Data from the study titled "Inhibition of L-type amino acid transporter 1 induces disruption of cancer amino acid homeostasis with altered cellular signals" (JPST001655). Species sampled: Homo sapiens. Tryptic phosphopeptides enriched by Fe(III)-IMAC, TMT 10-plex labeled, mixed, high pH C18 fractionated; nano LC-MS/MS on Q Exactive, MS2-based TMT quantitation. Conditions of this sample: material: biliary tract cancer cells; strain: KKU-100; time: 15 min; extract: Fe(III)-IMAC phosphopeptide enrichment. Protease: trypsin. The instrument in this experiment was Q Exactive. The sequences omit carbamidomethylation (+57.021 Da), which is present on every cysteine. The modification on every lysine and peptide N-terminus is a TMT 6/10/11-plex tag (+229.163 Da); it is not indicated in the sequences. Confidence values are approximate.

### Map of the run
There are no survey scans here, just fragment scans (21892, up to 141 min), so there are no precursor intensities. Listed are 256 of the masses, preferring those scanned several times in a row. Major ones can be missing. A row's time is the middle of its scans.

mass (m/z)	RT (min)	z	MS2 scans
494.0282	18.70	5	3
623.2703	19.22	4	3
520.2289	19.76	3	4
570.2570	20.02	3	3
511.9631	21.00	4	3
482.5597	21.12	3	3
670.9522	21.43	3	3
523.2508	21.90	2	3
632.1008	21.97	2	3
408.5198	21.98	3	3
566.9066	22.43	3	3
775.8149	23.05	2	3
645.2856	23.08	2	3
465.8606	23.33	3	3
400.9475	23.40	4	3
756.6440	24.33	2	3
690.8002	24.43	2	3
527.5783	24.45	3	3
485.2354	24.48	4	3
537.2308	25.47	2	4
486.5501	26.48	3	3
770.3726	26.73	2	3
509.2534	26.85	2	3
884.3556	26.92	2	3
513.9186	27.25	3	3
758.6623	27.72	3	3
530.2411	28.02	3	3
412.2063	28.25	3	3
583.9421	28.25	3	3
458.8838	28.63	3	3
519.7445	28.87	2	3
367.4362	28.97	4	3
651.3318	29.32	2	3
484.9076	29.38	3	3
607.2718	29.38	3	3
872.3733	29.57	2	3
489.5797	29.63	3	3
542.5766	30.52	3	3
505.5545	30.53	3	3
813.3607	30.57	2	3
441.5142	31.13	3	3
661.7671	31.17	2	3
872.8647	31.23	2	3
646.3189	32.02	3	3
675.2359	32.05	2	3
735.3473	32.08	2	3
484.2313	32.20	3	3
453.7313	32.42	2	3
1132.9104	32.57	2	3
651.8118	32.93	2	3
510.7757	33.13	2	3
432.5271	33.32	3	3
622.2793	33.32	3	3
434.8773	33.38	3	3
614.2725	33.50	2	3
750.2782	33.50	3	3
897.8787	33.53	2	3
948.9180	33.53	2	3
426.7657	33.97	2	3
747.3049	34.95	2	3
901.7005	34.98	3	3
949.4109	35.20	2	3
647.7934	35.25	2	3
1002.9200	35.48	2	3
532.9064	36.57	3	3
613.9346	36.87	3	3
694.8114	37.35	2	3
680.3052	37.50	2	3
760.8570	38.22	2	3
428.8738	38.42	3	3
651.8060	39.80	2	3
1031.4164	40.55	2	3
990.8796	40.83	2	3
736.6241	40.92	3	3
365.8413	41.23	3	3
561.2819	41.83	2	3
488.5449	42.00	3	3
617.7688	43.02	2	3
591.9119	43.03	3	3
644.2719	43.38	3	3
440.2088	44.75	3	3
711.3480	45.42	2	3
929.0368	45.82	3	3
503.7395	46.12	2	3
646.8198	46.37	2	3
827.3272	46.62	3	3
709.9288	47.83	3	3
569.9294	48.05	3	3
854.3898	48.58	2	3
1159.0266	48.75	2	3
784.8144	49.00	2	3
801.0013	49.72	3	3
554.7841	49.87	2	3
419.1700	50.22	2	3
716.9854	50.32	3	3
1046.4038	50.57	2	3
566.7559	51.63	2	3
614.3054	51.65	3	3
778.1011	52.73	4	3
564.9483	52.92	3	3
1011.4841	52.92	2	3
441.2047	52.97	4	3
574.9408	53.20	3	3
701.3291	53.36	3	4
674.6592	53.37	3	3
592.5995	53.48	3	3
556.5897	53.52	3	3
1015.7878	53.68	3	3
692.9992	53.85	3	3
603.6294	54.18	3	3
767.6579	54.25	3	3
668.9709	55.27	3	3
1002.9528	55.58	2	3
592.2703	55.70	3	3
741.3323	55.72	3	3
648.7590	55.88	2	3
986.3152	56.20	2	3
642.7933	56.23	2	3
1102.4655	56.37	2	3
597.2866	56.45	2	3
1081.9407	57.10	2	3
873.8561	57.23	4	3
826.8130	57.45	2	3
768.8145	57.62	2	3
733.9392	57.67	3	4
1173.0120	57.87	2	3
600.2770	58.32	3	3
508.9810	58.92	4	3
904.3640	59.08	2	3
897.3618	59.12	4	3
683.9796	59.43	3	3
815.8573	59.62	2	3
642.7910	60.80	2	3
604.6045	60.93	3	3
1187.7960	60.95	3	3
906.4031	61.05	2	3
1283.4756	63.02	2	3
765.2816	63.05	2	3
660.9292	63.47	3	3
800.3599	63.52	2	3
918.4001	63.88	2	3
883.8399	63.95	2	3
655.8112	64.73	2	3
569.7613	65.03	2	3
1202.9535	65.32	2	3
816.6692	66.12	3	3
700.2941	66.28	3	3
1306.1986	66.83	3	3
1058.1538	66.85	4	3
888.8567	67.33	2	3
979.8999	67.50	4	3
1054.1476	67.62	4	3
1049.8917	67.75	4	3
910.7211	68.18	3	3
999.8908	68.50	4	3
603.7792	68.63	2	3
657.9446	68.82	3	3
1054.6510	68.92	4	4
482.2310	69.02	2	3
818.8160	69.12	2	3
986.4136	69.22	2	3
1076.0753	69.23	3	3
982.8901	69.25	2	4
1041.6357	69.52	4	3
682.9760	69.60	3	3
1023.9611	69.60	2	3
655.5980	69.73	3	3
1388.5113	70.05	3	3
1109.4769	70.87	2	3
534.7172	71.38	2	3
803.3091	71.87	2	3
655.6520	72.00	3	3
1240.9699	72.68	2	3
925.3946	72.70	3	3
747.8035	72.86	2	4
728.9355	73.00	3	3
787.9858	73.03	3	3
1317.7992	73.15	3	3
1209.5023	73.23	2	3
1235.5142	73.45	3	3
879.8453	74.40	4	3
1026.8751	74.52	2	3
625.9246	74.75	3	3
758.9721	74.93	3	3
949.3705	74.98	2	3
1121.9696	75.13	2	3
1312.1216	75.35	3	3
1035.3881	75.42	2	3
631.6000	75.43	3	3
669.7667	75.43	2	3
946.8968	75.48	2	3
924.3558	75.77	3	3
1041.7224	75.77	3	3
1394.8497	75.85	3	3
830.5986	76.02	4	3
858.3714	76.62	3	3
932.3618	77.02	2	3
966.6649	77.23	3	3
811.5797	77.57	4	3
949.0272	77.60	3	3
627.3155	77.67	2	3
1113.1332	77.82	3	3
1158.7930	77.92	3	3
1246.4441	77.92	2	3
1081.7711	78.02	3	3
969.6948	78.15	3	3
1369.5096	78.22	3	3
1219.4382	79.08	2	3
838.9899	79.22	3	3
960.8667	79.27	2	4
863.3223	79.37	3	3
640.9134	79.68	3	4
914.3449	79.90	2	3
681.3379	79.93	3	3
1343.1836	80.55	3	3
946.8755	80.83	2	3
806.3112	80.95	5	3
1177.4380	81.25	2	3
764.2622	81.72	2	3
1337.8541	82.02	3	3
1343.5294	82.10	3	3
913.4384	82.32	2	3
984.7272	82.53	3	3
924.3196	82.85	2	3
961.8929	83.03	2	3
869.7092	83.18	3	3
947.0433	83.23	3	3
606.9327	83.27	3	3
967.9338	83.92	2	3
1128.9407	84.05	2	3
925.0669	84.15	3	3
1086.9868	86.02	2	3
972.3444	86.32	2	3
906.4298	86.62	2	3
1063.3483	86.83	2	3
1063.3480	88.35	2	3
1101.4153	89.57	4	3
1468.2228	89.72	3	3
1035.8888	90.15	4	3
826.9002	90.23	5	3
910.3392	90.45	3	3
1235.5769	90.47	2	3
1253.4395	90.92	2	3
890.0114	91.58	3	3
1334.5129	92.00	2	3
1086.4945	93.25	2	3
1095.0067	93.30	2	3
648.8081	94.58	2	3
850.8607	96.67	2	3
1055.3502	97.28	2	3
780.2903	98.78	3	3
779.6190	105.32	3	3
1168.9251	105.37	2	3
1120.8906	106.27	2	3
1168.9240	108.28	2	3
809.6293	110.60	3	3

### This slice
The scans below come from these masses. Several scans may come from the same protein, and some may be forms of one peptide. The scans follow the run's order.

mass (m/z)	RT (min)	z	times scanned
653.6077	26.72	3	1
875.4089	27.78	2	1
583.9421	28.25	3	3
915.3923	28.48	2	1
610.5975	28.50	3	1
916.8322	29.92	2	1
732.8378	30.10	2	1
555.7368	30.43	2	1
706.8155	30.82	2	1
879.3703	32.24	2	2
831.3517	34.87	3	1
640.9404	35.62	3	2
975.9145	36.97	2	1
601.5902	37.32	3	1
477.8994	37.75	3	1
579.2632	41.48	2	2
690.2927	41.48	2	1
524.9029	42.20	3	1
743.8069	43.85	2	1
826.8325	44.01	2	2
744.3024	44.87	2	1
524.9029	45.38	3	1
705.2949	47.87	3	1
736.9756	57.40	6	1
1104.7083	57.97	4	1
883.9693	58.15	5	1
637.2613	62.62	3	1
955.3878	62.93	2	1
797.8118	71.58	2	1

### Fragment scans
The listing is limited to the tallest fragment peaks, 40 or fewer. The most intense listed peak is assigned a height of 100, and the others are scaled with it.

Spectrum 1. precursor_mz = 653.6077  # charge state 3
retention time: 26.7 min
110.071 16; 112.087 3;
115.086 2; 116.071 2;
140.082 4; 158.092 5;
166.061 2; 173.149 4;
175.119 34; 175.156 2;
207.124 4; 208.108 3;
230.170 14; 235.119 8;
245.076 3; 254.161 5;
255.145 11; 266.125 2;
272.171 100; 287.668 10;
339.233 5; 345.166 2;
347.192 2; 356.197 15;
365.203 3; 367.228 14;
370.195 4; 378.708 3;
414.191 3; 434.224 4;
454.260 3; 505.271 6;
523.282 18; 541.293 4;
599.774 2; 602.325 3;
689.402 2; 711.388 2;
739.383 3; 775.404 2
Likeliest peptide: HSSPHQS(ph)EDEEDPR
Confidence: 90%
Source protein: Glycogen [starch] synthase, muscle (GYS1, P13807)
Peaks accounted for:
175.119	y1
272.171	y2
367.228	b1
454.260	b2
541.293	b3
775.404	b5
158.092	y1-NH3
254.161	y2-H2O
255.145	y2-NH3
523.282	b3-H2O
339.233	a1
207.124	int PH-CO
235.119	int PH
245.076	int ED
266.125	int HQ
110.071	immonium H
112.087	immonium R-NH3
230.170	whole tag

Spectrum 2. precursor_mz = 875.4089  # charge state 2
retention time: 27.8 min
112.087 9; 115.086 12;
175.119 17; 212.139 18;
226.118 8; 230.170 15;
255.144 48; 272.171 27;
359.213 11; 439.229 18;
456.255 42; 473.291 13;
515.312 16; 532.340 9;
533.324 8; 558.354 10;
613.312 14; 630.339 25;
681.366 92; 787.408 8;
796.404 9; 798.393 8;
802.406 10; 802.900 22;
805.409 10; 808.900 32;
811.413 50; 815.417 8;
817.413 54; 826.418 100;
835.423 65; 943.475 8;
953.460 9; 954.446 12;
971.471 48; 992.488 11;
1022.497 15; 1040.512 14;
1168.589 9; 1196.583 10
Likeliest peptide: ERDGQSS(ph)PQPSPR
Confidence: 98%
Source protein: F-actin-uncapping protein LRRC16A (CARMIL1, Q5VZK9)
Peaks accounted for:
175.119	y1
272.171	y2
456.255	y4
681.366	y6
359.213	b1
515.312	b2
630.339	b3
815.417	b5
255.144	y2-NH3
439.229	y4-NH3
1022.497	y10-H3PO4
613.312	b3-NH3
798.393	b5-NH3
971.471	b7-H3PO4
1196.583	b9-H3PO4
826.418	precursor-H3PO4++
226.118	int PQ
112.087	immonium R-NH3
230.170	whole tag

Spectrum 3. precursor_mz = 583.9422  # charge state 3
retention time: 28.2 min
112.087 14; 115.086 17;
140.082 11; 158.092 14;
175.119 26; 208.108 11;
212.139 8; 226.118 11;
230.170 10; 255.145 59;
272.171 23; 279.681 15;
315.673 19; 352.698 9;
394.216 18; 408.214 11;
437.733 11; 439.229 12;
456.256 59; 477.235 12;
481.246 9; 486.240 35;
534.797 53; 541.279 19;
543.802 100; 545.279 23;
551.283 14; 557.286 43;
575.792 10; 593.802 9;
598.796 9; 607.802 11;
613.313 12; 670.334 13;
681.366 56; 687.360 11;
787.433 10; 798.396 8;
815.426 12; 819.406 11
The same neutral mass as scan 2, in a different charge state and at about the same time. The peaks in common include scan 2's b5, y1, y2, y4 and y6.
Likeliest peptide: ERDGQSS(ph)PQPSPR
Confidence: 90%
Alternative assignments: ERDGQS(ph)SPQPSPR, probability 5%
Positional isomers that this scan does not fully resolve.
Source protein: F-actin-uncapping protein LRRC16A (CARMIL1, Q5VZK9)
Peaks accounted for (best match):
175.119	y1
272.171	y2
456.256	y4
681.366	y6
315.673	b3++
687.360	b4
815.426	b5
408.214	b5++
158.092	y1-NH3
255.145	y2-NH3
439.229	y4-NH3
613.313	b3-NH3
670.334	b4-NH3
798.396	b5-NH3
486.240	b7-H3PO4++
598.796	b9-H3PO4++
551.283	precursor-H3PO4+++
226.118	int PQ
112.087	immonium R-NH3
230.170	whole tag

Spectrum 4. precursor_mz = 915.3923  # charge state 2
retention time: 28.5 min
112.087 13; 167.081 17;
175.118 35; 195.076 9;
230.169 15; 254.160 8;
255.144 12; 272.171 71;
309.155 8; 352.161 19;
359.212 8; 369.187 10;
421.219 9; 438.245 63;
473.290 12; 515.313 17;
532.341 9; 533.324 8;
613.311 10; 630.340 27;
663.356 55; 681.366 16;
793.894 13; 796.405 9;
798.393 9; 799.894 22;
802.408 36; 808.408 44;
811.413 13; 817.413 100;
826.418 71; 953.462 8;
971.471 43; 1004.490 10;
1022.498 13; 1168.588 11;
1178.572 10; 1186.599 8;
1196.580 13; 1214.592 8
Against scan 2, the neutral mass is about 79.97 Da heavier. The peaks in common include scan 2's b1, b2, b3, y1 and y2.
Likeliest peptide: ERDGQSS(ph)PQPS(ph)PR
Confidence: 95%
Source protein: F-actin-uncapping protein LRRC16A (CARMIL1, Q5VZK9)
Peaks accounted for:
175.118	y1
272.171	y2
359.212	b1
515.313	b2
630.340	b3
254.160	y2-H2O
255.144	y2-NH3
438.245	y4-H3PO4
663.356	y6-H3PO4
613.311	b3-NH3
798.393	b5-NH3
971.471	b7-H3PO4
1196.580	b9-H3PO4
112.087	immonium R-NH3
230.169	whole tag

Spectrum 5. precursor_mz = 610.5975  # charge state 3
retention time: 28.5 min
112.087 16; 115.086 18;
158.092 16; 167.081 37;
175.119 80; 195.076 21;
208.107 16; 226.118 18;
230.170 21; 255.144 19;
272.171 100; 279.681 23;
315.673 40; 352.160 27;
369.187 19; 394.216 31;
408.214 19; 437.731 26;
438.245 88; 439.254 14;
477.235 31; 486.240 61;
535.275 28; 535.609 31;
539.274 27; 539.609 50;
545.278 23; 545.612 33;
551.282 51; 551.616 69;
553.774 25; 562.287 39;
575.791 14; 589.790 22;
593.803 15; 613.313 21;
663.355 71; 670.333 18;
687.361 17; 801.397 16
Against scan 3, this peptide measures about 79.97 Da heavier. Recurring here: scan 3's b3++, b4, b5++, y1 and y2.
Likeliest peptide: ERDGQSS(ph)PQPS(ph)PR
Confidence: 85%
Alternative assignments: ERDGQS(ph)SPQPS(ph)PR, probability 15%
Positional isomers that this scan does not fully resolve.
Source protein: F-actin-uncapping protein LRRC16A (CARMIL1, Q5VZK9)
Peaks accounted for (best match):
175.119	y1
272.171	y2
315.673	b3++
687.361	b4
408.214	b5++
158.092	y1-NH3
255.144	y2-NH3
438.245	y4-H3PO4
663.355	y6-H3PO4
613.313	b3-NH3
670.333	b4-NH3
486.240	b7-H3PO4++
226.118	int PQ
112.087	immonium R-NH3
230.170	whole tag

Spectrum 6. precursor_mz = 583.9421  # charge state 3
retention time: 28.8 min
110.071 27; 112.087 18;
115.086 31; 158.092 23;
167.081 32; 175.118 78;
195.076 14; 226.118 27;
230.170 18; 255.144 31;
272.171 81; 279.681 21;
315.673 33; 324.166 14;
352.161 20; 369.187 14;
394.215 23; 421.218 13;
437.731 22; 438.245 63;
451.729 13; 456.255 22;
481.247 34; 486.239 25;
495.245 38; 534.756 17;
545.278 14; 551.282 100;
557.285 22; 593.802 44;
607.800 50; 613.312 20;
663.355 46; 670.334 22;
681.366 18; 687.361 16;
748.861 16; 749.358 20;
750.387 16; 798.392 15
The same precursor as scan 3. A modification may sit on another residue here, which would move the fragments between the two sites. Recurring here: that scan's b3++, b4, y1 and y2.
Likeliest peptide: ERDGQSSPQPS(ph)PR
Confidence: 90%
Alternative assignments: ERDGQSS(ph)PQPSPR, probability 5%
Positional isomers that this scan does not fully resolve.
Source protein: F-actin-uncapping protein LRRC16A (CARMIL1, Q5VZK9)
Peaks accounted for (best match):
175.118	y1
272.171	y2
315.673	b3++
687.361	b4
451.729	b6++
495.245	b7++
607.800	b9++
158.092	y1-NH3
255.144	y2-NH3
438.245	y4-H3PO4
663.355	y6-H3PO4
750.387	y7-H3PO4
613.312	b3-NH3
670.334	b4-NH3
798.392	b5-NH3
486.239	b7-H2O++
551.282	precursor-H3PO4+++
226.118	int PQ
112.087	immonium R-NH3
230.170	whole tag

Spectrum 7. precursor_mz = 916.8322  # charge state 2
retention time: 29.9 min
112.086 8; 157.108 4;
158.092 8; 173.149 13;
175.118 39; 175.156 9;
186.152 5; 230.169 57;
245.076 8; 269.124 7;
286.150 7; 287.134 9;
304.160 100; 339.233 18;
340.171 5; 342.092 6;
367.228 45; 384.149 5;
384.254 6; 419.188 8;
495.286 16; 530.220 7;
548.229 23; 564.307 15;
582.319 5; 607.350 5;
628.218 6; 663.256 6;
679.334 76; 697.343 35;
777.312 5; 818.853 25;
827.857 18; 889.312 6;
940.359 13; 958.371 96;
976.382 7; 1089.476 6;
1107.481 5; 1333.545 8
Likeliest peptide: HQS(ph)DPS(ph)EDEDER
Confidence: 99%
Source protein: Serine/threonine-protein kinase Sgk3 (SGK3, Q96BR1)
Peaks accounted for:
175.118	y1
304.160	y2
419.188	y3
548.229	y4
663.256	y5
367.228	b1
495.286	b2
777.312	b4
157.108	y1-H2O
158.092	y1-NH3
286.150	y2-H2O
287.134	y2-NH3
530.220	y4-H2O
958.371	y8-H3PO4
564.307	b3-H3PO4
679.334	b4-H3PO4
339.233	a1
245.076	int ED
112.086	immonium R-NH3
230.169	whole tag

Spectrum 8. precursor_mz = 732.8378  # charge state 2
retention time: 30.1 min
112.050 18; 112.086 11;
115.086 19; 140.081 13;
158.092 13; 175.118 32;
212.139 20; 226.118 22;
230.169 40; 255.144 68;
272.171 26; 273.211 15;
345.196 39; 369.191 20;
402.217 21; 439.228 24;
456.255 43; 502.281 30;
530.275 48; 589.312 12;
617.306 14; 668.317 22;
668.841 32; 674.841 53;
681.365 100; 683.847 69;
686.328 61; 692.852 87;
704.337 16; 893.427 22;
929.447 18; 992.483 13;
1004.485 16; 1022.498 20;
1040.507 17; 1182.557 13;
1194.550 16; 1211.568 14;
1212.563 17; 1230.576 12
Against scan 2, the neutral mass is about 285.14 Da lighter. Recurring here: scan 2's y1, y2, y4 and y6. Moved by the same mass: scan 2's b3 to 345.196 (b1 here), b5 to 530.275 (b3 here).
Likeliest peptide: DGQSS(ph)PQPSPR
Confidence: 98%
Source protein: F-actin-uncapping protein LRRC16A (CARMIL1, Q5VZK9)
Peaks accounted for:
175.118	y1
272.171	y2
456.255	y4
681.365	y6
345.196	b1
402.217	b2
530.275	b3
617.306	b4
158.092	y1-NH3
255.144	y2-NH3
439.228	y4-NH3
1022.498	y10-H3PO4
686.328	b5-H3PO4
502.281	a3
589.312	a4
683.847	precursor-H3PO4++
226.118	int PQ
112.086	immonium R-NH3
230.169	whole tag

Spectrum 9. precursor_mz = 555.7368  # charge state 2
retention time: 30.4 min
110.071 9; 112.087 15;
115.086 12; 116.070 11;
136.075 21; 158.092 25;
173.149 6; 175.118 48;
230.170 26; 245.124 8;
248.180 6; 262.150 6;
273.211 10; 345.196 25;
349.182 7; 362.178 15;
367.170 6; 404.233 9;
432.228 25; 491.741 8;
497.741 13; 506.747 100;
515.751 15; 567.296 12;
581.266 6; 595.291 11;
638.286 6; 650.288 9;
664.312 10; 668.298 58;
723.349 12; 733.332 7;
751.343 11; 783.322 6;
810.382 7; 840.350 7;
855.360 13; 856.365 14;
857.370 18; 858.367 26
Likeliest peptide: DSYS(ph)SSR
Confidence: 90%
Alternative assignments: DSYSS(ph)SR, probability 5%
Positional isomers that this scan does not fully resolve.
Source protein: RNA-binding motif protein, X chromosome (RBMX, P38159) (or a close relative)
Peaks accounted for (best match):
175.118	y1
262.150	y2
349.182	y3
345.196	b1
432.228	b2
595.291	b3
158.092	y1-NH3
245.124	y2-NH3
581.266	y5-H3PO4
668.298	y6-H3PO4
664.312	b4-H3PO4
751.343	b5-H3PO4
404.233	a2
567.296	a3
506.747	precursor-H3PO4++
112.087	immonium R-NH3
136.075	immonium Y
230.170	whole tag

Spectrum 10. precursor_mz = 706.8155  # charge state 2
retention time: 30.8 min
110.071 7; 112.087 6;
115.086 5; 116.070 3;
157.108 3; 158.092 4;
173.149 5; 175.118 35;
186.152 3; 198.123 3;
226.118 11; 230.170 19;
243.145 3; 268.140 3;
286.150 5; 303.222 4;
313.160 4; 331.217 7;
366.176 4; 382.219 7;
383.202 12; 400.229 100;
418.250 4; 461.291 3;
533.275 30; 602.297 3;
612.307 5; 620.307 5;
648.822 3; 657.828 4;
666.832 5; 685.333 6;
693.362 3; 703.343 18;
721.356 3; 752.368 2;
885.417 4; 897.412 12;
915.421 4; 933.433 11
Likeliest peptide: TSDST(ph)PDPQR
Confidence: 95%
Source protein: Nuclear pore complex protein Nup98-Nup96 (NUP98, P52948)
Peaks accounted for:
175.118	y1
400.229	y3
612.307	y5
331.217	b1
418.250	b2
533.275	b3
620.307	b4
157.108	y1-H2O
158.092	y1-NH3
286.150	y2-NH3
382.219	y3-H2O
383.202	y3-NH3
897.412	y8-H3PO4
602.297	b4-H2O
703.343	b5-H3PO4
915.421	b7-H3PO4
303.222	a1
657.828	precursor-H3PO4++
198.123	int PQ-CO
226.118	int PQ
112.087	immonium R-NH3
230.170	whole tag

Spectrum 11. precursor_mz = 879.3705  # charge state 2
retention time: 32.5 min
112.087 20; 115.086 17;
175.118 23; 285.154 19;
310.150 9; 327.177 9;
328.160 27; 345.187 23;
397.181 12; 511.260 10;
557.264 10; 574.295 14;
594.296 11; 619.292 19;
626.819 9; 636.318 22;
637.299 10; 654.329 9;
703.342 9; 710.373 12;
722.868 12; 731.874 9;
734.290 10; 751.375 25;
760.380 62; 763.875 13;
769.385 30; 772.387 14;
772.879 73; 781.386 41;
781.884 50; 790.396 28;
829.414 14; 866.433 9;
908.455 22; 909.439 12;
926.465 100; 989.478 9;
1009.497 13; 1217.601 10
Likeliest peptide: not identified

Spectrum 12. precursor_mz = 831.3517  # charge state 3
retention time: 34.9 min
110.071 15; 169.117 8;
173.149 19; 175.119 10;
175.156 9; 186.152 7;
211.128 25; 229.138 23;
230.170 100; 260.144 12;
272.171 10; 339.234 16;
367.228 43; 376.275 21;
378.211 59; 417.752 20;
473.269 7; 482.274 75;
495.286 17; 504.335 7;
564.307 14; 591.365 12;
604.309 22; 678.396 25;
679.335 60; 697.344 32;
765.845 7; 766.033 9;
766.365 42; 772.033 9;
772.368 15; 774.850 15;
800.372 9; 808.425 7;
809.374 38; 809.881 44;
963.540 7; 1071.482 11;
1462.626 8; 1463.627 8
Against scan 7, this peptide measures about 659.38 Da heavier. The peaks in common include that scan's b1 and b2. Moved by the same mass: that scan's y2 to 963.540 (y6 here).
Likeliest peptide: HQS(ph)DPS(ph)EDEDERSSQK
Confidence: 99%
Source protein: Serine/threonine-protein kinase Sgk3 (SGK3, Q96BR1)
Peaks accounted for:
376.275	y1
504.335	y2
591.365	y3
678.396	y4
417.752	y5++
963.540	y6
482.274	y6++
604.309	y8++
367.228	b1
495.286	b2
473.269	y6-H2O++
809.374	y12-H3PO4++
564.307	b3-H3PO4
679.335	b4-H3PO4
339.234	a1
110.071	immonium H
230.170	whole tag
809.881	y12-H3PO4++ isotope

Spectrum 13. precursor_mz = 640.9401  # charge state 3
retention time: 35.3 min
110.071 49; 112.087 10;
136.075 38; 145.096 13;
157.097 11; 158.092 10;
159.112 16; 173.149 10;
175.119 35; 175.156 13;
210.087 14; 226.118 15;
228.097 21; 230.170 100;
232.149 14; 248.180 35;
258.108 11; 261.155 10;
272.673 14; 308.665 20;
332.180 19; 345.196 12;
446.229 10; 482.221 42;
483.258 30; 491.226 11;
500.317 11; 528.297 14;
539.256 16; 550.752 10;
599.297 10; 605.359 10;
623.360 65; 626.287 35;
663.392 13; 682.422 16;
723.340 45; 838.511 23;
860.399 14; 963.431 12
Likeliest peptide: DRDYS(ph)DHPSGGSYR
Confidence: 99%
Source protein: RNA-binding motif protein, X chromosome (RBMX, P38159) (or a close relative)
Peaks accounted for:
175.119	y1
539.256	y5
626.287	y6
723.340	y7
860.399	y8
345.196	b1
308.665	b3++
158.092	y1-NH3
599.297	b3-NH3
963.431	b6-H3PO4
482.221	b6-H3PO4++
550.752	b7-H3PO4++
110.071	immonium H
112.087	immonium R-NH3
136.075	immonium Y
230.170	whole tag

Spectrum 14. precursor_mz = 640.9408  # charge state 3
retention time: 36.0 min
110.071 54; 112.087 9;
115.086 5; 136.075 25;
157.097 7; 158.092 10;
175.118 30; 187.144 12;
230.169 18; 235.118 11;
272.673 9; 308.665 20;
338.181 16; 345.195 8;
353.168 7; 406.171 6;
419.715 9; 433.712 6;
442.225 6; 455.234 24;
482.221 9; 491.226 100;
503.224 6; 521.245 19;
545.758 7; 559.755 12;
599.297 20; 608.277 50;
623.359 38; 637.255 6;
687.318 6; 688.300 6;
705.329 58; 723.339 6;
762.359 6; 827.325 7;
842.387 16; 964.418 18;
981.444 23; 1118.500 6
The same precursor as scan 13. A modification may sit on another residue here, which would move the fragments between the two sites. Shared peaks include that scan's b1, b3++ and y1.
Likeliest peptide: DRDYSDHPSGGS(ph)YR
Confidence: 95%
Source protein: RNA-binding motif protein, X chromosome (RBMX, P38159) (or a close relative)
Peaks accounted for:
175.118	y1
338.181	y2
345.195	b1
308.665	b3++
433.712	b5++
981.444	b6
491.226	b6++
1118.500	b7
559.755	b7++
608.277	b8++
158.092	y1-NH3
521.245	y5-H3PO4
705.329	y7-H3PO4
353.168	y7-H3PO4++
842.387	y8-H3PO4
599.297	b3-NH3
762.359	b4-NH3
964.418	b6-NH3
482.221	b6-H2O++
235.118	int HP
110.071	immonium H
112.087	immonium R-NH3
136.075	immonium Y
230.169	whole tag

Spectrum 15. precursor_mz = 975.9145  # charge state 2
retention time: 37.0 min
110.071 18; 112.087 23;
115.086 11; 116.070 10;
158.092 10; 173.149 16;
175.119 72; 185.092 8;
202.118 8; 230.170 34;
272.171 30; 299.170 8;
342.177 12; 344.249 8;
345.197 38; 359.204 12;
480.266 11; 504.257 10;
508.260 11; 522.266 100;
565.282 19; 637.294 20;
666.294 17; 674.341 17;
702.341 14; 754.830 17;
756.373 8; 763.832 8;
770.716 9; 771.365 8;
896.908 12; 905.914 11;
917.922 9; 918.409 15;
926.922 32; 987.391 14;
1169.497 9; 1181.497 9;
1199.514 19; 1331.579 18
Likeliest peptide: DYGHSSS(ph)RDDYPSR
Confidence: 35%
Alternative assignments: DYGHS(ph)SSRDDYPSR, probability 35%; DYGHSS(ph)SRDDYPSR, probability 30%
Positional isomers that this scan does not fully resolve.
Source protein: RNA-binding motif protein, X chromosome (RBMX, P38159) (or a close relative)
Peaks accounted for (best match):
175.119	y1
359.204	y3
522.266	y4
637.294	y5
345.197	b1
508.260	b2
565.282	b3
702.341	b4
1199.514	b8
158.092	y1-NH3
342.177	y3-NH3
504.257	y4-H2O
754.830	y13-H3PO4++
771.365	b5-H2O
1181.497	b8-H2O
1331.579	b10-H3PO4
666.294	b10-H3PO4++
480.266	a2
674.341	a4
926.922	precursor-H3PO4++
185.092	int PS
110.071	immonium H
112.087	immonium R-NH3
230.170	whole tag

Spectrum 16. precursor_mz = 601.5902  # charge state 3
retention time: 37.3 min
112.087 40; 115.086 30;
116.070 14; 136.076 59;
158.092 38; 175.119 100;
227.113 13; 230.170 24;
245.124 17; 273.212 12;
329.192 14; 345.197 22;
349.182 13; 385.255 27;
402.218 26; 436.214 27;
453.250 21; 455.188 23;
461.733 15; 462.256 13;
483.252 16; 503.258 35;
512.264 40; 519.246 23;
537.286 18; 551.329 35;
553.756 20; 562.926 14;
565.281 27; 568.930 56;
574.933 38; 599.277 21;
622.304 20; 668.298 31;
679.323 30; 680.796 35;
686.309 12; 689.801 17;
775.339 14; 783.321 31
Relative to scan 9, this peptide measures about 692.29 Da heavier. Recurring here: scan 9's b1, y1 and y3.
Likeliest peptide: DGYGGSRDS(ph)YSSSR
Confidence: 98%
Source protein: RNA-binding motif protein, X chromosome (RBMX, P38159) (or a close relative)
Peaks accounted for:
175.119	y1
349.182	y3
436.214	y4
599.277	y5
345.197	b1
402.218	b2
565.281	b3
622.304	b4
679.323	b5
461.733	b7++
519.246	b8++
158.092	y1-NH3
245.124	y2-NH3
668.298	y6-H3PO4
783.321	y7-H3PO4
680.796	y13-H3PO4++
553.756	b9-H3PO4++
537.286	a3
568.930	precursor-H3PO4+++
112.087	immonium R-NH3
136.076	immonium Y
230.170	whole tag

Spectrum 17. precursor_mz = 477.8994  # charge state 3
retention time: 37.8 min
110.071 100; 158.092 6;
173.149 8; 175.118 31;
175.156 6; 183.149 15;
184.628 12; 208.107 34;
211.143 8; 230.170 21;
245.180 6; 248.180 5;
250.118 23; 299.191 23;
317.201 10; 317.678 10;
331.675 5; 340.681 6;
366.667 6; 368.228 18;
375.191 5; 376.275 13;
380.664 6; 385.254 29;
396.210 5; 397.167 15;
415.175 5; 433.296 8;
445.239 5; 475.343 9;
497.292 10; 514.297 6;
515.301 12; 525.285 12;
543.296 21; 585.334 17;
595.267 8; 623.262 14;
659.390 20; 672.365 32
Likeliest peptide: S(ph)PEHSAEPIR
Confidence: 99%
Source protein: Kinase D-interacting substrate of 220 kDa (KIDINS220, Q9ULH0)
Peaks accounted for:
175.118	y1
385.254	y3
514.297	y4
585.334	y5
672.365	y6
397.167	b1
623.262	b3
380.664	b4++
158.092	y1-NH3
368.228	y3-NH3
396.210	y7-H2O++
525.285	b3-H3PO4
331.675	b4-H3PO4++
375.191	b5-H3PO4++
415.175	b5-H2O++
595.267	a3
445.239	precursor-H3PO4+++
183.149	int PI-CO
211.143	int PI
110.071	immonium H
230.170	whole tag

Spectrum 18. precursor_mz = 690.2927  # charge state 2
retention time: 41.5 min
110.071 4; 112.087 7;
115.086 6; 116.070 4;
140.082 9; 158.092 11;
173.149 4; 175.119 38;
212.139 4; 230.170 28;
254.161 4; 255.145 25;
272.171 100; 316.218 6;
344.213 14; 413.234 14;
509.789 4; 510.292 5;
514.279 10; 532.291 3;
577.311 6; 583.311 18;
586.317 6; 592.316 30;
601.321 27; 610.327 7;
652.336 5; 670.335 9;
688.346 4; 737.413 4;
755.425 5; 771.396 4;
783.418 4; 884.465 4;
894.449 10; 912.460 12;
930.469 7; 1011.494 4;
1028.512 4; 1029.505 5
Likeliest peptide: NS(ph)TSS(ph)IEPR
Confidence: 60%
Alternative assignments: NS(ph)TS(ph)SIEPR, probability 30%; NSTS(ph)S(ph)IEPR, probability 10%
Positional isomers that this scan does not fully resolve.
Source protein: Isoform 2 of Mitogen-activated protein kinase kinase kinase kinase 4 (MAP4K4, O95819-2) (or a close relative)
Peaks accounted for (best match):
175.119	y1
272.171	y2
344.213	b1
158.092	y1-NH3
254.161	y2-H2O
255.145	y2-NH3
583.311	y5-H3PO4
771.396	y7-H3PO4
413.234	b2-H3PO4
514.279	b3-H3PO4
601.321	b4-H3PO4
316.218	a1
112.087	immonium R-NH3
230.170	whole tag

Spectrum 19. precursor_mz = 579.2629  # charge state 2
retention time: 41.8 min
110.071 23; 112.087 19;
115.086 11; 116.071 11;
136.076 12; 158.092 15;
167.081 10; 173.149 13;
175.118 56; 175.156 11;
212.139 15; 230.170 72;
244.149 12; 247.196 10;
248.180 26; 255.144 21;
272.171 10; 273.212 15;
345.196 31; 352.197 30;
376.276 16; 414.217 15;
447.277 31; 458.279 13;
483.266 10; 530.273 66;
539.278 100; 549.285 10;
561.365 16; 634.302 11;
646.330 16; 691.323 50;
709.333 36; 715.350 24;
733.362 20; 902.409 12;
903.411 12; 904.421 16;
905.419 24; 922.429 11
Likeliest peptide: DS(ph)YGGPPR
Confidence: 99%
Source protein: RNA-binding motif protein, X chromosome (RBMX, P38159) (or a close relative)
Peaks accounted for:
175.118	y1
272.171	y2
483.266	y5
646.330	y6
345.196	b1
158.092	y1-NH3
255.144	y2-NH3
352.197	y3-NH3
715.350	y7-H3PO4
414.217	b2-H3PO4
634.302	b4-H3PO4
691.323	b5-H3PO4
530.273	precursor-H3PO4++
112.087	immonium R-NH3
136.076	immonium Y
230.170	whole tag

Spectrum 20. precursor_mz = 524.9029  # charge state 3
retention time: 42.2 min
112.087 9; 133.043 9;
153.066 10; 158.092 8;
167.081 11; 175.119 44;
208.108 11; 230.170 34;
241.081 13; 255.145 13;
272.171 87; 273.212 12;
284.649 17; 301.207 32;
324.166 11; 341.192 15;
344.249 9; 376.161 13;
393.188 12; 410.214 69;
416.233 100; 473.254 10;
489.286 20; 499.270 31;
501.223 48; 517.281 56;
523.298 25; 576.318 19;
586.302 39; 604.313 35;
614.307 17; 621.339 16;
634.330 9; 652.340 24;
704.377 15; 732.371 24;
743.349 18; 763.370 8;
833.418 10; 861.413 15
Likeliest peptide: ADTSQEICS(ph)PR
Confidence: 99%
Source protein: Nuclear pore complex protein Nup98-Nup96 (NUP98, P52948)
Peaks accounted for:
175.119	y1
272.171	y2
301.207	b1
416.233	b2
517.281	b3
604.313	b4
732.371	b5
861.413	b6
158.092	y1-NH3
255.145	y2-NH3
341.192	y3-H3PO4
501.223	y4-H3PO4
614.307	y5-H3PO4
743.349	y6-H3PO4
499.270	b3-H2O
586.302	b4-H2O
273.212	a1
489.286	a3
576.318	a4
704.377	a5
833.418	a6
112.087	immonium R-NH3
133.043	immonium C(cam)
230.170	whole tag

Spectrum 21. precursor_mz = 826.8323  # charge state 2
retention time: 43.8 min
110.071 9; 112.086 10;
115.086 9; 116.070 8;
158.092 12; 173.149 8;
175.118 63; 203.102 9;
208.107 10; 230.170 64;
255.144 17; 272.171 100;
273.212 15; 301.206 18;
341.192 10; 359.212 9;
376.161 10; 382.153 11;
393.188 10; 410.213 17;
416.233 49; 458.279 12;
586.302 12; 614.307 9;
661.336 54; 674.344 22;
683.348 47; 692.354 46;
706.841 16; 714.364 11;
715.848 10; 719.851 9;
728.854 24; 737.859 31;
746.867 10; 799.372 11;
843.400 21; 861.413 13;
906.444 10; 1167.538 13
Compared with scan 20, the neutral mass is about 79.96 Da heavier. Recurring here: scan 20's b1, b2, y1 and y2.
Likeliest peptide: ADTS(ph)QEICS(ph)PR
Confidence: 70%
Alternative assignments: ADT(ph)SQEICS(ph)PR, probability 30%
Positional isomers that this scan does not fully resolve.
Source protein: Nuclear pore complex protein Nup98-Nup96 (NUP98, P52948)
Peaks accounted for (best match):
175.118	y1
272.171	y2
301.206	b1
416.233	b2
158.092	y1-NH3
255.144	y2-NH3
341.192	y3-H3PO4
614.307	y5-H3PO4
586.302	b4-H3PO4
714.364	b5-H3PO4
843.400	b6-H3PO4
273.212	a1
112.086	immonium R-NH3
230.170	whole tag

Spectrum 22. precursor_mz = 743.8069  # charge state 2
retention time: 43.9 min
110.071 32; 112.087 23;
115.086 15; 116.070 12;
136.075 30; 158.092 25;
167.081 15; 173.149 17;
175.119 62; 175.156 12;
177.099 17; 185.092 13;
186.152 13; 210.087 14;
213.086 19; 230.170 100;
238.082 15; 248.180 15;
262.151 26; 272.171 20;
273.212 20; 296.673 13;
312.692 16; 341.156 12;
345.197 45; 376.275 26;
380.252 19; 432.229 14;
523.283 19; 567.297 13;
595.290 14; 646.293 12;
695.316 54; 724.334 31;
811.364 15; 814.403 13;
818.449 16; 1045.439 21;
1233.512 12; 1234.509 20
Likeliest peptide: DSYESY(ph)GNSR
Confidence: 60%
Alternative assignments: DSYESYGNS(ph)R, probability 25%; DSYES(ph)YGNSR, probability 10%
Positional isomers that this scan does not fully resolve.
Source protein: RNA-binding motif protein, X chromosome (RBMX, P38159) (or a close relative)
Peaks accounted for (best match):
175.119	y1
262.151	y2
345.197	b1
432.229	b2
595.290	b3
724.334	b4
811.364	b5
158.092	y1-NH3
567.297	a3
112.087	immonium R-NH3
136.075	immonium Y
230.170	whole tag

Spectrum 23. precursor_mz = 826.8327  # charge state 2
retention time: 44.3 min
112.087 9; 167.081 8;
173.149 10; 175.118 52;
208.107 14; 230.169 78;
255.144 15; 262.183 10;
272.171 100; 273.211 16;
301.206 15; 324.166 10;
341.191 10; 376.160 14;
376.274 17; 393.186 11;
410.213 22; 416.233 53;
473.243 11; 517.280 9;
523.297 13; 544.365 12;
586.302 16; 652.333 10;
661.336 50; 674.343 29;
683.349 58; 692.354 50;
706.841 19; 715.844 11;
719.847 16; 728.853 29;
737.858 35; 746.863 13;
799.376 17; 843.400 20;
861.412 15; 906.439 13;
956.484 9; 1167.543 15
Compared with scan 20, the neutral mass is about 79.96 Da heavier. Recurring here: that scan's b1, b2, b3, y1 and y2.
Likeliest peptide: ADTS(ph)QEICS(ph)PR
Confidence: 98%
Source protein: Nuclear pore complex protein Nup98-Nup96 (NUP98, P52948)
Peaks accounted for:
175.118	y1
272.171	y2
301.206	b1
416.233	b2
517.280	b3
255.144	y2-NH3
341.191	y3-H3PO4
586.302	b4-H3PO4
843.400	b6-H3PO4
956.484	b7-H3PO4
273.211	a1
112.087	immonium R-NH3
230.169	whole tag

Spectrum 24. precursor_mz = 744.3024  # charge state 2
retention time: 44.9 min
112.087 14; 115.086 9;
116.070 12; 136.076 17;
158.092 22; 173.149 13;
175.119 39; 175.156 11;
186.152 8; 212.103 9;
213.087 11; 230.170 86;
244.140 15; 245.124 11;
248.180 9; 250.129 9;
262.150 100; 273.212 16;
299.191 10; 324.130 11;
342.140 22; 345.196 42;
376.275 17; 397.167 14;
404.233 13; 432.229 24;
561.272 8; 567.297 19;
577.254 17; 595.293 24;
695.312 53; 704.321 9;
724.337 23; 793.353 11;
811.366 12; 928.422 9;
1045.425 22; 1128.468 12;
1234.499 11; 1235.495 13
Likeliest peptide: DSYESYGN(deam)S(ph)R
Confidence: 85%
Source protein: RNA-binding motif protein, X chromosome (RBMX, P38159) (or a close relative)
Peaks accounted for:
175.119	y1
345.196	b1
432.229	b2
595.293	b3
724.337	b4
811.366	b5
158.092	y1-NH3
244.140	y2-H3PO4
1045.425	y9-H3PO4
793.353	b5-H2O
1128.468	b8-H2O
404.233	a2
567.297	a3
695.312	precursor-H3PO4++
112.087	immonium R-NH3
136.076	immonium Y
230.170	whole tag

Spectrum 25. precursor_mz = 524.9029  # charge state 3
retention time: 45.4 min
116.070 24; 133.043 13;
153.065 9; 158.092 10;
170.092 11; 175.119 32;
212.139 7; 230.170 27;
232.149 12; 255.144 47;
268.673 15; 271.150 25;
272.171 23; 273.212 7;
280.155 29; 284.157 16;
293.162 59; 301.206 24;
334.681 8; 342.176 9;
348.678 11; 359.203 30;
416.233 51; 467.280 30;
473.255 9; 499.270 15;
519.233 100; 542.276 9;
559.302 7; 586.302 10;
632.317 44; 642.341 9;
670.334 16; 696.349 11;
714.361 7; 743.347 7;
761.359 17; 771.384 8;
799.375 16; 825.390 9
The same precursor as scan 20, but 3 min later. A modification may sit on another residue here, which would move the fragments between the two sites. The peaks in common include that scan's b1, b2, y1 and y2.
Likeliest peptide: ADT(ph)SQEICSPR
Confidence: 70%
Alternative assignments: ADTS(ph)QEICSPR, probability 25%
Positional isomers that this scan does not fully resolve.
Source protein: Nuclear pore complex protein Nup98-Nup96 (NUP98, P52948)
Peaks accounted for (best match):
175.119	y1
272.171	y2
359.203	y3
519.233	y4
632.317	y5
761.359	y6
301.206	b1
416.233	b2
158.092	y1-NH3
255.144	y2-NH3
342.176	y3-NH3
743.347	y6-H2O
499.270	b3-H3PO4
586.302	b4-H3PO4
714.361	b5-H3PO4
273.212	a1
133.043	immonium C(cam)
230.170	whole tag

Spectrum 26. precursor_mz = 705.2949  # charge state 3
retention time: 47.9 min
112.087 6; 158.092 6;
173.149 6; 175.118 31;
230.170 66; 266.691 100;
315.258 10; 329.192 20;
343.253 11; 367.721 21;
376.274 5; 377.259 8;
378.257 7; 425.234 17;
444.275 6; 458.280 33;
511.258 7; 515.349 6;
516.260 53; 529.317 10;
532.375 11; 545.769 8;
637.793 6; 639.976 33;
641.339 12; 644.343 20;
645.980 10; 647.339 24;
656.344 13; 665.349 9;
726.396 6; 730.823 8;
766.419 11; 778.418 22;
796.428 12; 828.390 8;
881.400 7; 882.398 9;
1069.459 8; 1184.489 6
Likeliest peptide: LDADS(ph)DS(ph)GDDSDKR
Confidence: 99%
Source protein: Isoform 3 of Kinesin-like protein KIF1B (KIF1B, O60333-3)
Peaks accounted for:
175.118	y1
532.375	y2
266.691	y2++
367.721	y4++
425.234	y5++
511.258	y7++
343.253	b1
458.280	b2
529.317	b3
644.343	b4
158.092	y1-NH3
515.349	y2-NH3
545.769	y8-H3PO4++
828.390	b6-H3PO4
315.258	a1
112.087	immonium R-NH3
230.170	whole tag

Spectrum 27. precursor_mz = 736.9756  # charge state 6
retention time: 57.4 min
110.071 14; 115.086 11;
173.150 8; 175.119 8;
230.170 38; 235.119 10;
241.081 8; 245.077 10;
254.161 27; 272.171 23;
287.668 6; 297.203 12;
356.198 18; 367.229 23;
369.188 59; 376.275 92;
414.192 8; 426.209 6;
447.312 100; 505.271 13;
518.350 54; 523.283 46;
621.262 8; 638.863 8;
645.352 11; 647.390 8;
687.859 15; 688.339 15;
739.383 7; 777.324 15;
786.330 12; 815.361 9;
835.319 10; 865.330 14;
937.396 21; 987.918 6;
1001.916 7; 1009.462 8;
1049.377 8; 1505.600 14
Likeliest peptide: HSS(ph)PHQS(ph)EDEEDPRN(deam)GPLEEDGERYDEDEEAAK with an M+1 precursor
Confidence: 45%
Alternative assignments: HSS(ph)PHQS(ph)EDEEDPRNGPLEEDGERYDEDEEAAK with an M+2 precursor, probability 10%
Deamidation and a 13C precursor both add about 1 Da.
Source protein: Glycogen [starch] synthase, muscle (GYS1, P13807), if the peptide is right
Peaks accounted for (best match):
376.275	y1
447.312	y2
518.350	y3
647.390	y4
367.229	b1
621.262	b3
523.283	b3-H3PO4
835.319	b12-H3PO4++
235.119	int PH
245.077	int ED
254.161	int PR
369.188	int DPR
426.209	int PRN(deam)G
110.071	immonium H
230.170	whole tag

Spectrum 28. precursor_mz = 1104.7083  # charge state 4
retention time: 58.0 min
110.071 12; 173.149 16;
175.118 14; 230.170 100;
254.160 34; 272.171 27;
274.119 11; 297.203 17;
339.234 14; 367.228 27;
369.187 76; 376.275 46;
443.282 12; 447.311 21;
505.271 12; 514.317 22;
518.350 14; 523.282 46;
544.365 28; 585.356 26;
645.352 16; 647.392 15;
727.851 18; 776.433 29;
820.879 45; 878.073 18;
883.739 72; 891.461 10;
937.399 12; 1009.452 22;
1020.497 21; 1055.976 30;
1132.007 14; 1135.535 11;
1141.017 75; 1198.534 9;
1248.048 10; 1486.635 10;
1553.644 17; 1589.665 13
Likeliest peptide: HSS(ph)PHQS(ph)EDEEDPRN(deam)GPLEEDGERYDEDEEAAK
Confidence: 80%
Alternative assignments: HSS(ph)PHQSEDEEDPRNGPLEEDGERY(ph)DEDEEAAK with an M+1 precursor, probability 5%
Source protein: Glycogen [starch] synthase, muscle (GYS1, P13807)
Peaks accounted for (best match):
376.275	y1
447.311	y2
518.350	y3
647.392	y4
776.433	y5
891.461	y6
1020.497	y7
1135.535	y8
727.851	y10++
820.879	y12++
1141.017	y18++
1198.534	y19++
883.739	y21+++
367.228	b1
1132.007	y18-H2O++
523.282	b3-H3PO4
339.234	a1
254.160	int PR
369.187	int DPR
110.071	immonium H
230.170	whole tag

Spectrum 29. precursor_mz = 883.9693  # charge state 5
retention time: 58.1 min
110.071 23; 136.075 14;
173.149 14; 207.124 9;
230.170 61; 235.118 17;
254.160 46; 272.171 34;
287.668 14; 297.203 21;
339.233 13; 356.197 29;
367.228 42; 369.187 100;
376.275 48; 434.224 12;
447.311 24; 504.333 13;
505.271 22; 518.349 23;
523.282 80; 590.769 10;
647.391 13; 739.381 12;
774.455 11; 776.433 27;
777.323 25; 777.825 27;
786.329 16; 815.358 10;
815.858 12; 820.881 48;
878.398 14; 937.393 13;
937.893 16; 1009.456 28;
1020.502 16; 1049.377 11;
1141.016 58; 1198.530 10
Likeliest peptide: HSS(ph)PHQS(ph)EDEEDPRN(deam)GPLEEDGERYDEDEEAAK
Confidence: 85%
Source protein: Glycogen [starch] synthase, muscle (GYS1, P13807)
Peaks accounted for:
376.275	y1
447.311	y2
518.349	y3
647.391	y4
776.433	y5
1020.502	y7
820.881	y12++
878.398	y13++
1141.016	y18++
1198.530	y19++
367.228	b1
523.282	b3-H3PO4
339.233	a1
207.124	int PH-CO
235.118	int PH
254.160	int PR
369.187	int DPR
110.071	immonium H
136.075	immonium Y
230.170	whole tag

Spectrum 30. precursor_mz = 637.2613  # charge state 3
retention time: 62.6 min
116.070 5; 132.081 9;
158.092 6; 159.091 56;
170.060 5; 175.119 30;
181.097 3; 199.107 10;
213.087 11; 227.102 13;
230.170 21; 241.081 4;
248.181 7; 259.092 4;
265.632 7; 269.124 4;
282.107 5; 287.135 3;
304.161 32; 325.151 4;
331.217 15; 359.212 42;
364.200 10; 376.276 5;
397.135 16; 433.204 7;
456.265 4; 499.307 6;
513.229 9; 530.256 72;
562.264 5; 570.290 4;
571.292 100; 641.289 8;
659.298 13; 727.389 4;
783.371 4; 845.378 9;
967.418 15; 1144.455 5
Likeliest peptide: EPDPDS(ph)DWEPEER
Confidence: 99%
Source protein: Neugrin (NGRN, Q9NPE2)
Peaks accounted for:
175.119	y1
304.161	y2
433.204	y3
530.256	y4
265.632	y4++
659.298	y5
845.378	y6
359.212	b1
456.265	b2
571.292	b3
783.371	b5
158.092	y1-NH3
287.135	y2-NH3
513.229	y4-NH3
641.289	y5-H2O
1144.455	y9-H3PO4
967.418	b7-H3PO4
331.217	a1
199.107	int EP-CO
213.087	int PD
227.102	int EP
241.081	int EE-H2O
259.092	int EE
159.091	immonium W
230.170	whole tag

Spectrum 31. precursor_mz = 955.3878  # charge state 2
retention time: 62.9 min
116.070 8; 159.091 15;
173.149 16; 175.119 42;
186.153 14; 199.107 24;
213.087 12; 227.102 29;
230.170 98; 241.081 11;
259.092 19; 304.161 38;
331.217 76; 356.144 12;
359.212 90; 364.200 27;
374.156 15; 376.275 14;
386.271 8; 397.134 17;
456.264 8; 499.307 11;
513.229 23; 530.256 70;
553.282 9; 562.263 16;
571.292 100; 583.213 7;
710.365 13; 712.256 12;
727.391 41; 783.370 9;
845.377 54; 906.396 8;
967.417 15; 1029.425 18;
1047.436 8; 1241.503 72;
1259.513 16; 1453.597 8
The same neutral mass as scan 30, in a different charge state and at about the same time. Shared peaks include that scan's b1, b2, b3, b5, y1, y2, y4 and y6.
Likeliest peptide: EPDPDS(ph)DWEPEER
Confidence: 99%
Source protein: Neugrin (NGRN, Q9NPE2)
Peaks accounted for:
175.119	y1
304.161	y2
530.256	y4
845.377	y6
359.212	b1
456.264	b2
571.292	b3
783.370	b5
513.229	y4-NH3
1029.425	y8-H3PO4
1241.503	y10-H3PO4
553.282	b3-H2O
967.417	b7-H3PO4
331.217	a1
906.396	precursor-H3PO4++
199.107	int EP-CO
213.087	int PD
227.102	int EP
241.081	int EE-H2O
259.092	int EE
356.144	int EPE
159.091	immonium W
230.170	whole tag

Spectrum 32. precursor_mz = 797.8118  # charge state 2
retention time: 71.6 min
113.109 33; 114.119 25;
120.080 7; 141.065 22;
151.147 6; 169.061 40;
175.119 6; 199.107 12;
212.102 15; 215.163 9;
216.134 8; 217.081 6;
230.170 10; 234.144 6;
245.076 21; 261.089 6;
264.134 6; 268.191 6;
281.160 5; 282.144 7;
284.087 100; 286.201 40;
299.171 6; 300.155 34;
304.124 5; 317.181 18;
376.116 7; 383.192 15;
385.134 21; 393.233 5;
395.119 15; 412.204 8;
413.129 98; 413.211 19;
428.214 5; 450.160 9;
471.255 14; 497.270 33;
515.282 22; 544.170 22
Likeliest peptide: unknown

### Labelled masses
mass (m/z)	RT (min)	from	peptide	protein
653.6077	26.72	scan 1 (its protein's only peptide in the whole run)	HSSPHQS(ph)EDEEDPR	GYS1 (rests on one peptide)
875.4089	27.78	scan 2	ERDGQSS(ph)PQPSPR	CARMIL1
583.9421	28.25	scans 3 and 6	ERDGQSS(ph)PQPSPR (site uncertain)	CARMIL1
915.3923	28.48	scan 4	ERDGQSS(ph)PQPS(ph)PR	CARMIL1
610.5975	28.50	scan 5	ERDGQSS(ph)PQPS(ph)PR (site uncertain)	CARMIL1
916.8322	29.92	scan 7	HQS(ph)DPS(ph)EDEDER	SGK3
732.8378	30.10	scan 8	DGQSS(ph)PQPSPR	CARMIL1
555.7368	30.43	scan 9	DSYS(ph)SSR (site uncertain)	RBMX (or a close relative)
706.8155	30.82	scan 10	TSDST(ph)PDPQR	NUP98
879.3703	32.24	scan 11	unknown	-
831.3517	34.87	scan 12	HQS(ph)DPS(ph)EDEDERSSQK	SGK3
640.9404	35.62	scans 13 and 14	DRDYS(ph)DHPSGGSYR	RBMX (or a close relative)
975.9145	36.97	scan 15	DYGHSSS(ph)RDDYPSR (site uncertain)	RBMX (or a close relative)
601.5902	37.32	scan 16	DGYGGSRDS(ph)YSSSR	RBMX (or a close relative)
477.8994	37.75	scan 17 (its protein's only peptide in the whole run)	S(ph)PEHSAEPIR	KIDINS220 (rests on one peptide)
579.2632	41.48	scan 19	DS(ph)YGGPPR	RBMX (or a close relative)
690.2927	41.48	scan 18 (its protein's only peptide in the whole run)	NS(ph)TSS(ph)IEPR (site uncertain)	MAP4K4 (or a close relative) (rests on one peptide)
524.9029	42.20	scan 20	ADTSQEICS(ph)PR	NUP98
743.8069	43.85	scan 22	DSYESY(ph)GNSR (site uncertain)	RBMX (or a close relative)
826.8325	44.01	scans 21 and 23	ADTS(ph)QEICS(ph)PR	NUP98
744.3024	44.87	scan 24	DSYESYGN(deam)S(ph)R	RBMX (or a close relative)
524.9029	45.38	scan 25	ADT(ph)SQEICSPR (site uncertain)	NUP98
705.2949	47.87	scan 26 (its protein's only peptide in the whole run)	LDADS(ph)DS(ph)GDDSDKR	KIF1B (rests on one peptide)
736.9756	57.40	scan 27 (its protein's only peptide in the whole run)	HSS(ph)PHQS(ph)EDEEDPRN(deam)GPLEEDGERYDEDEEAAK with an M+1 precursor (only a guess)	GYS1, if the peptide is right (rests on one peptide)
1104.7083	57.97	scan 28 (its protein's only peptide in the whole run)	HSS(ph)PHQS(ph)EDEEDPRN(deam)GPLEEDGERYDEDEEAAK (modification uncertain)	GYS1 (rests on one peptide)
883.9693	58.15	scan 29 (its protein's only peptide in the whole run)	HSS(ph)PHQS(ph)EDEEDPRN(deam)GPLEEDGERYDEDEEAAK	GYS1 (rests on one peptide)
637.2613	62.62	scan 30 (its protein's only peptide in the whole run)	EPDPDS(ph)DWEPEER	NGRN (rests on one peptide)
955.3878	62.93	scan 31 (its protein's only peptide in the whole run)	EPDPDS(ph)DWEPEER	NGRN (rests on one peptide)
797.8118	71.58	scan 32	unknown	-

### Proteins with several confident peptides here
- Scans 1, 28 and 29: 2 peptides of Glycogen [starch] synthase, muscle (GYS1, P13807). These scans cover residues 651-683 of its 737 residues. Scan 27 may belong here too.
- Scans 2, 3, 4, 5, 6 and 8: 2 peptides of F-actin-uncapping protein LRRC16A (CARMIL1, Q5VZK9). These scans cover residues 1309-1321 of its 1371 residues.
- Scans 7 and 12: 2 peptides of Serine/threonine-protein kinase Sgk3 (SGK3, Q96BR1). These scans cover residues 124-139 of its 496 residues.
- Scans 9, 13, 14, 15, 16, 19, 22 and 24: 6 peptides of RNA-binding motif protein, X chromosome (RBMX, P38159). These scans cover residues 188-195, 245-258, 269-292 and 318-331 of its 391 residues. Each could also come from a close relative.
- Scans 10, 20, 21, 23 and 25: 2 peptides of Nuclear pore complex protein Nup98-Nup96 (NUP98, P52948). These scans cover residues 1020-1030 and 1768-1777 of its 1817 residues.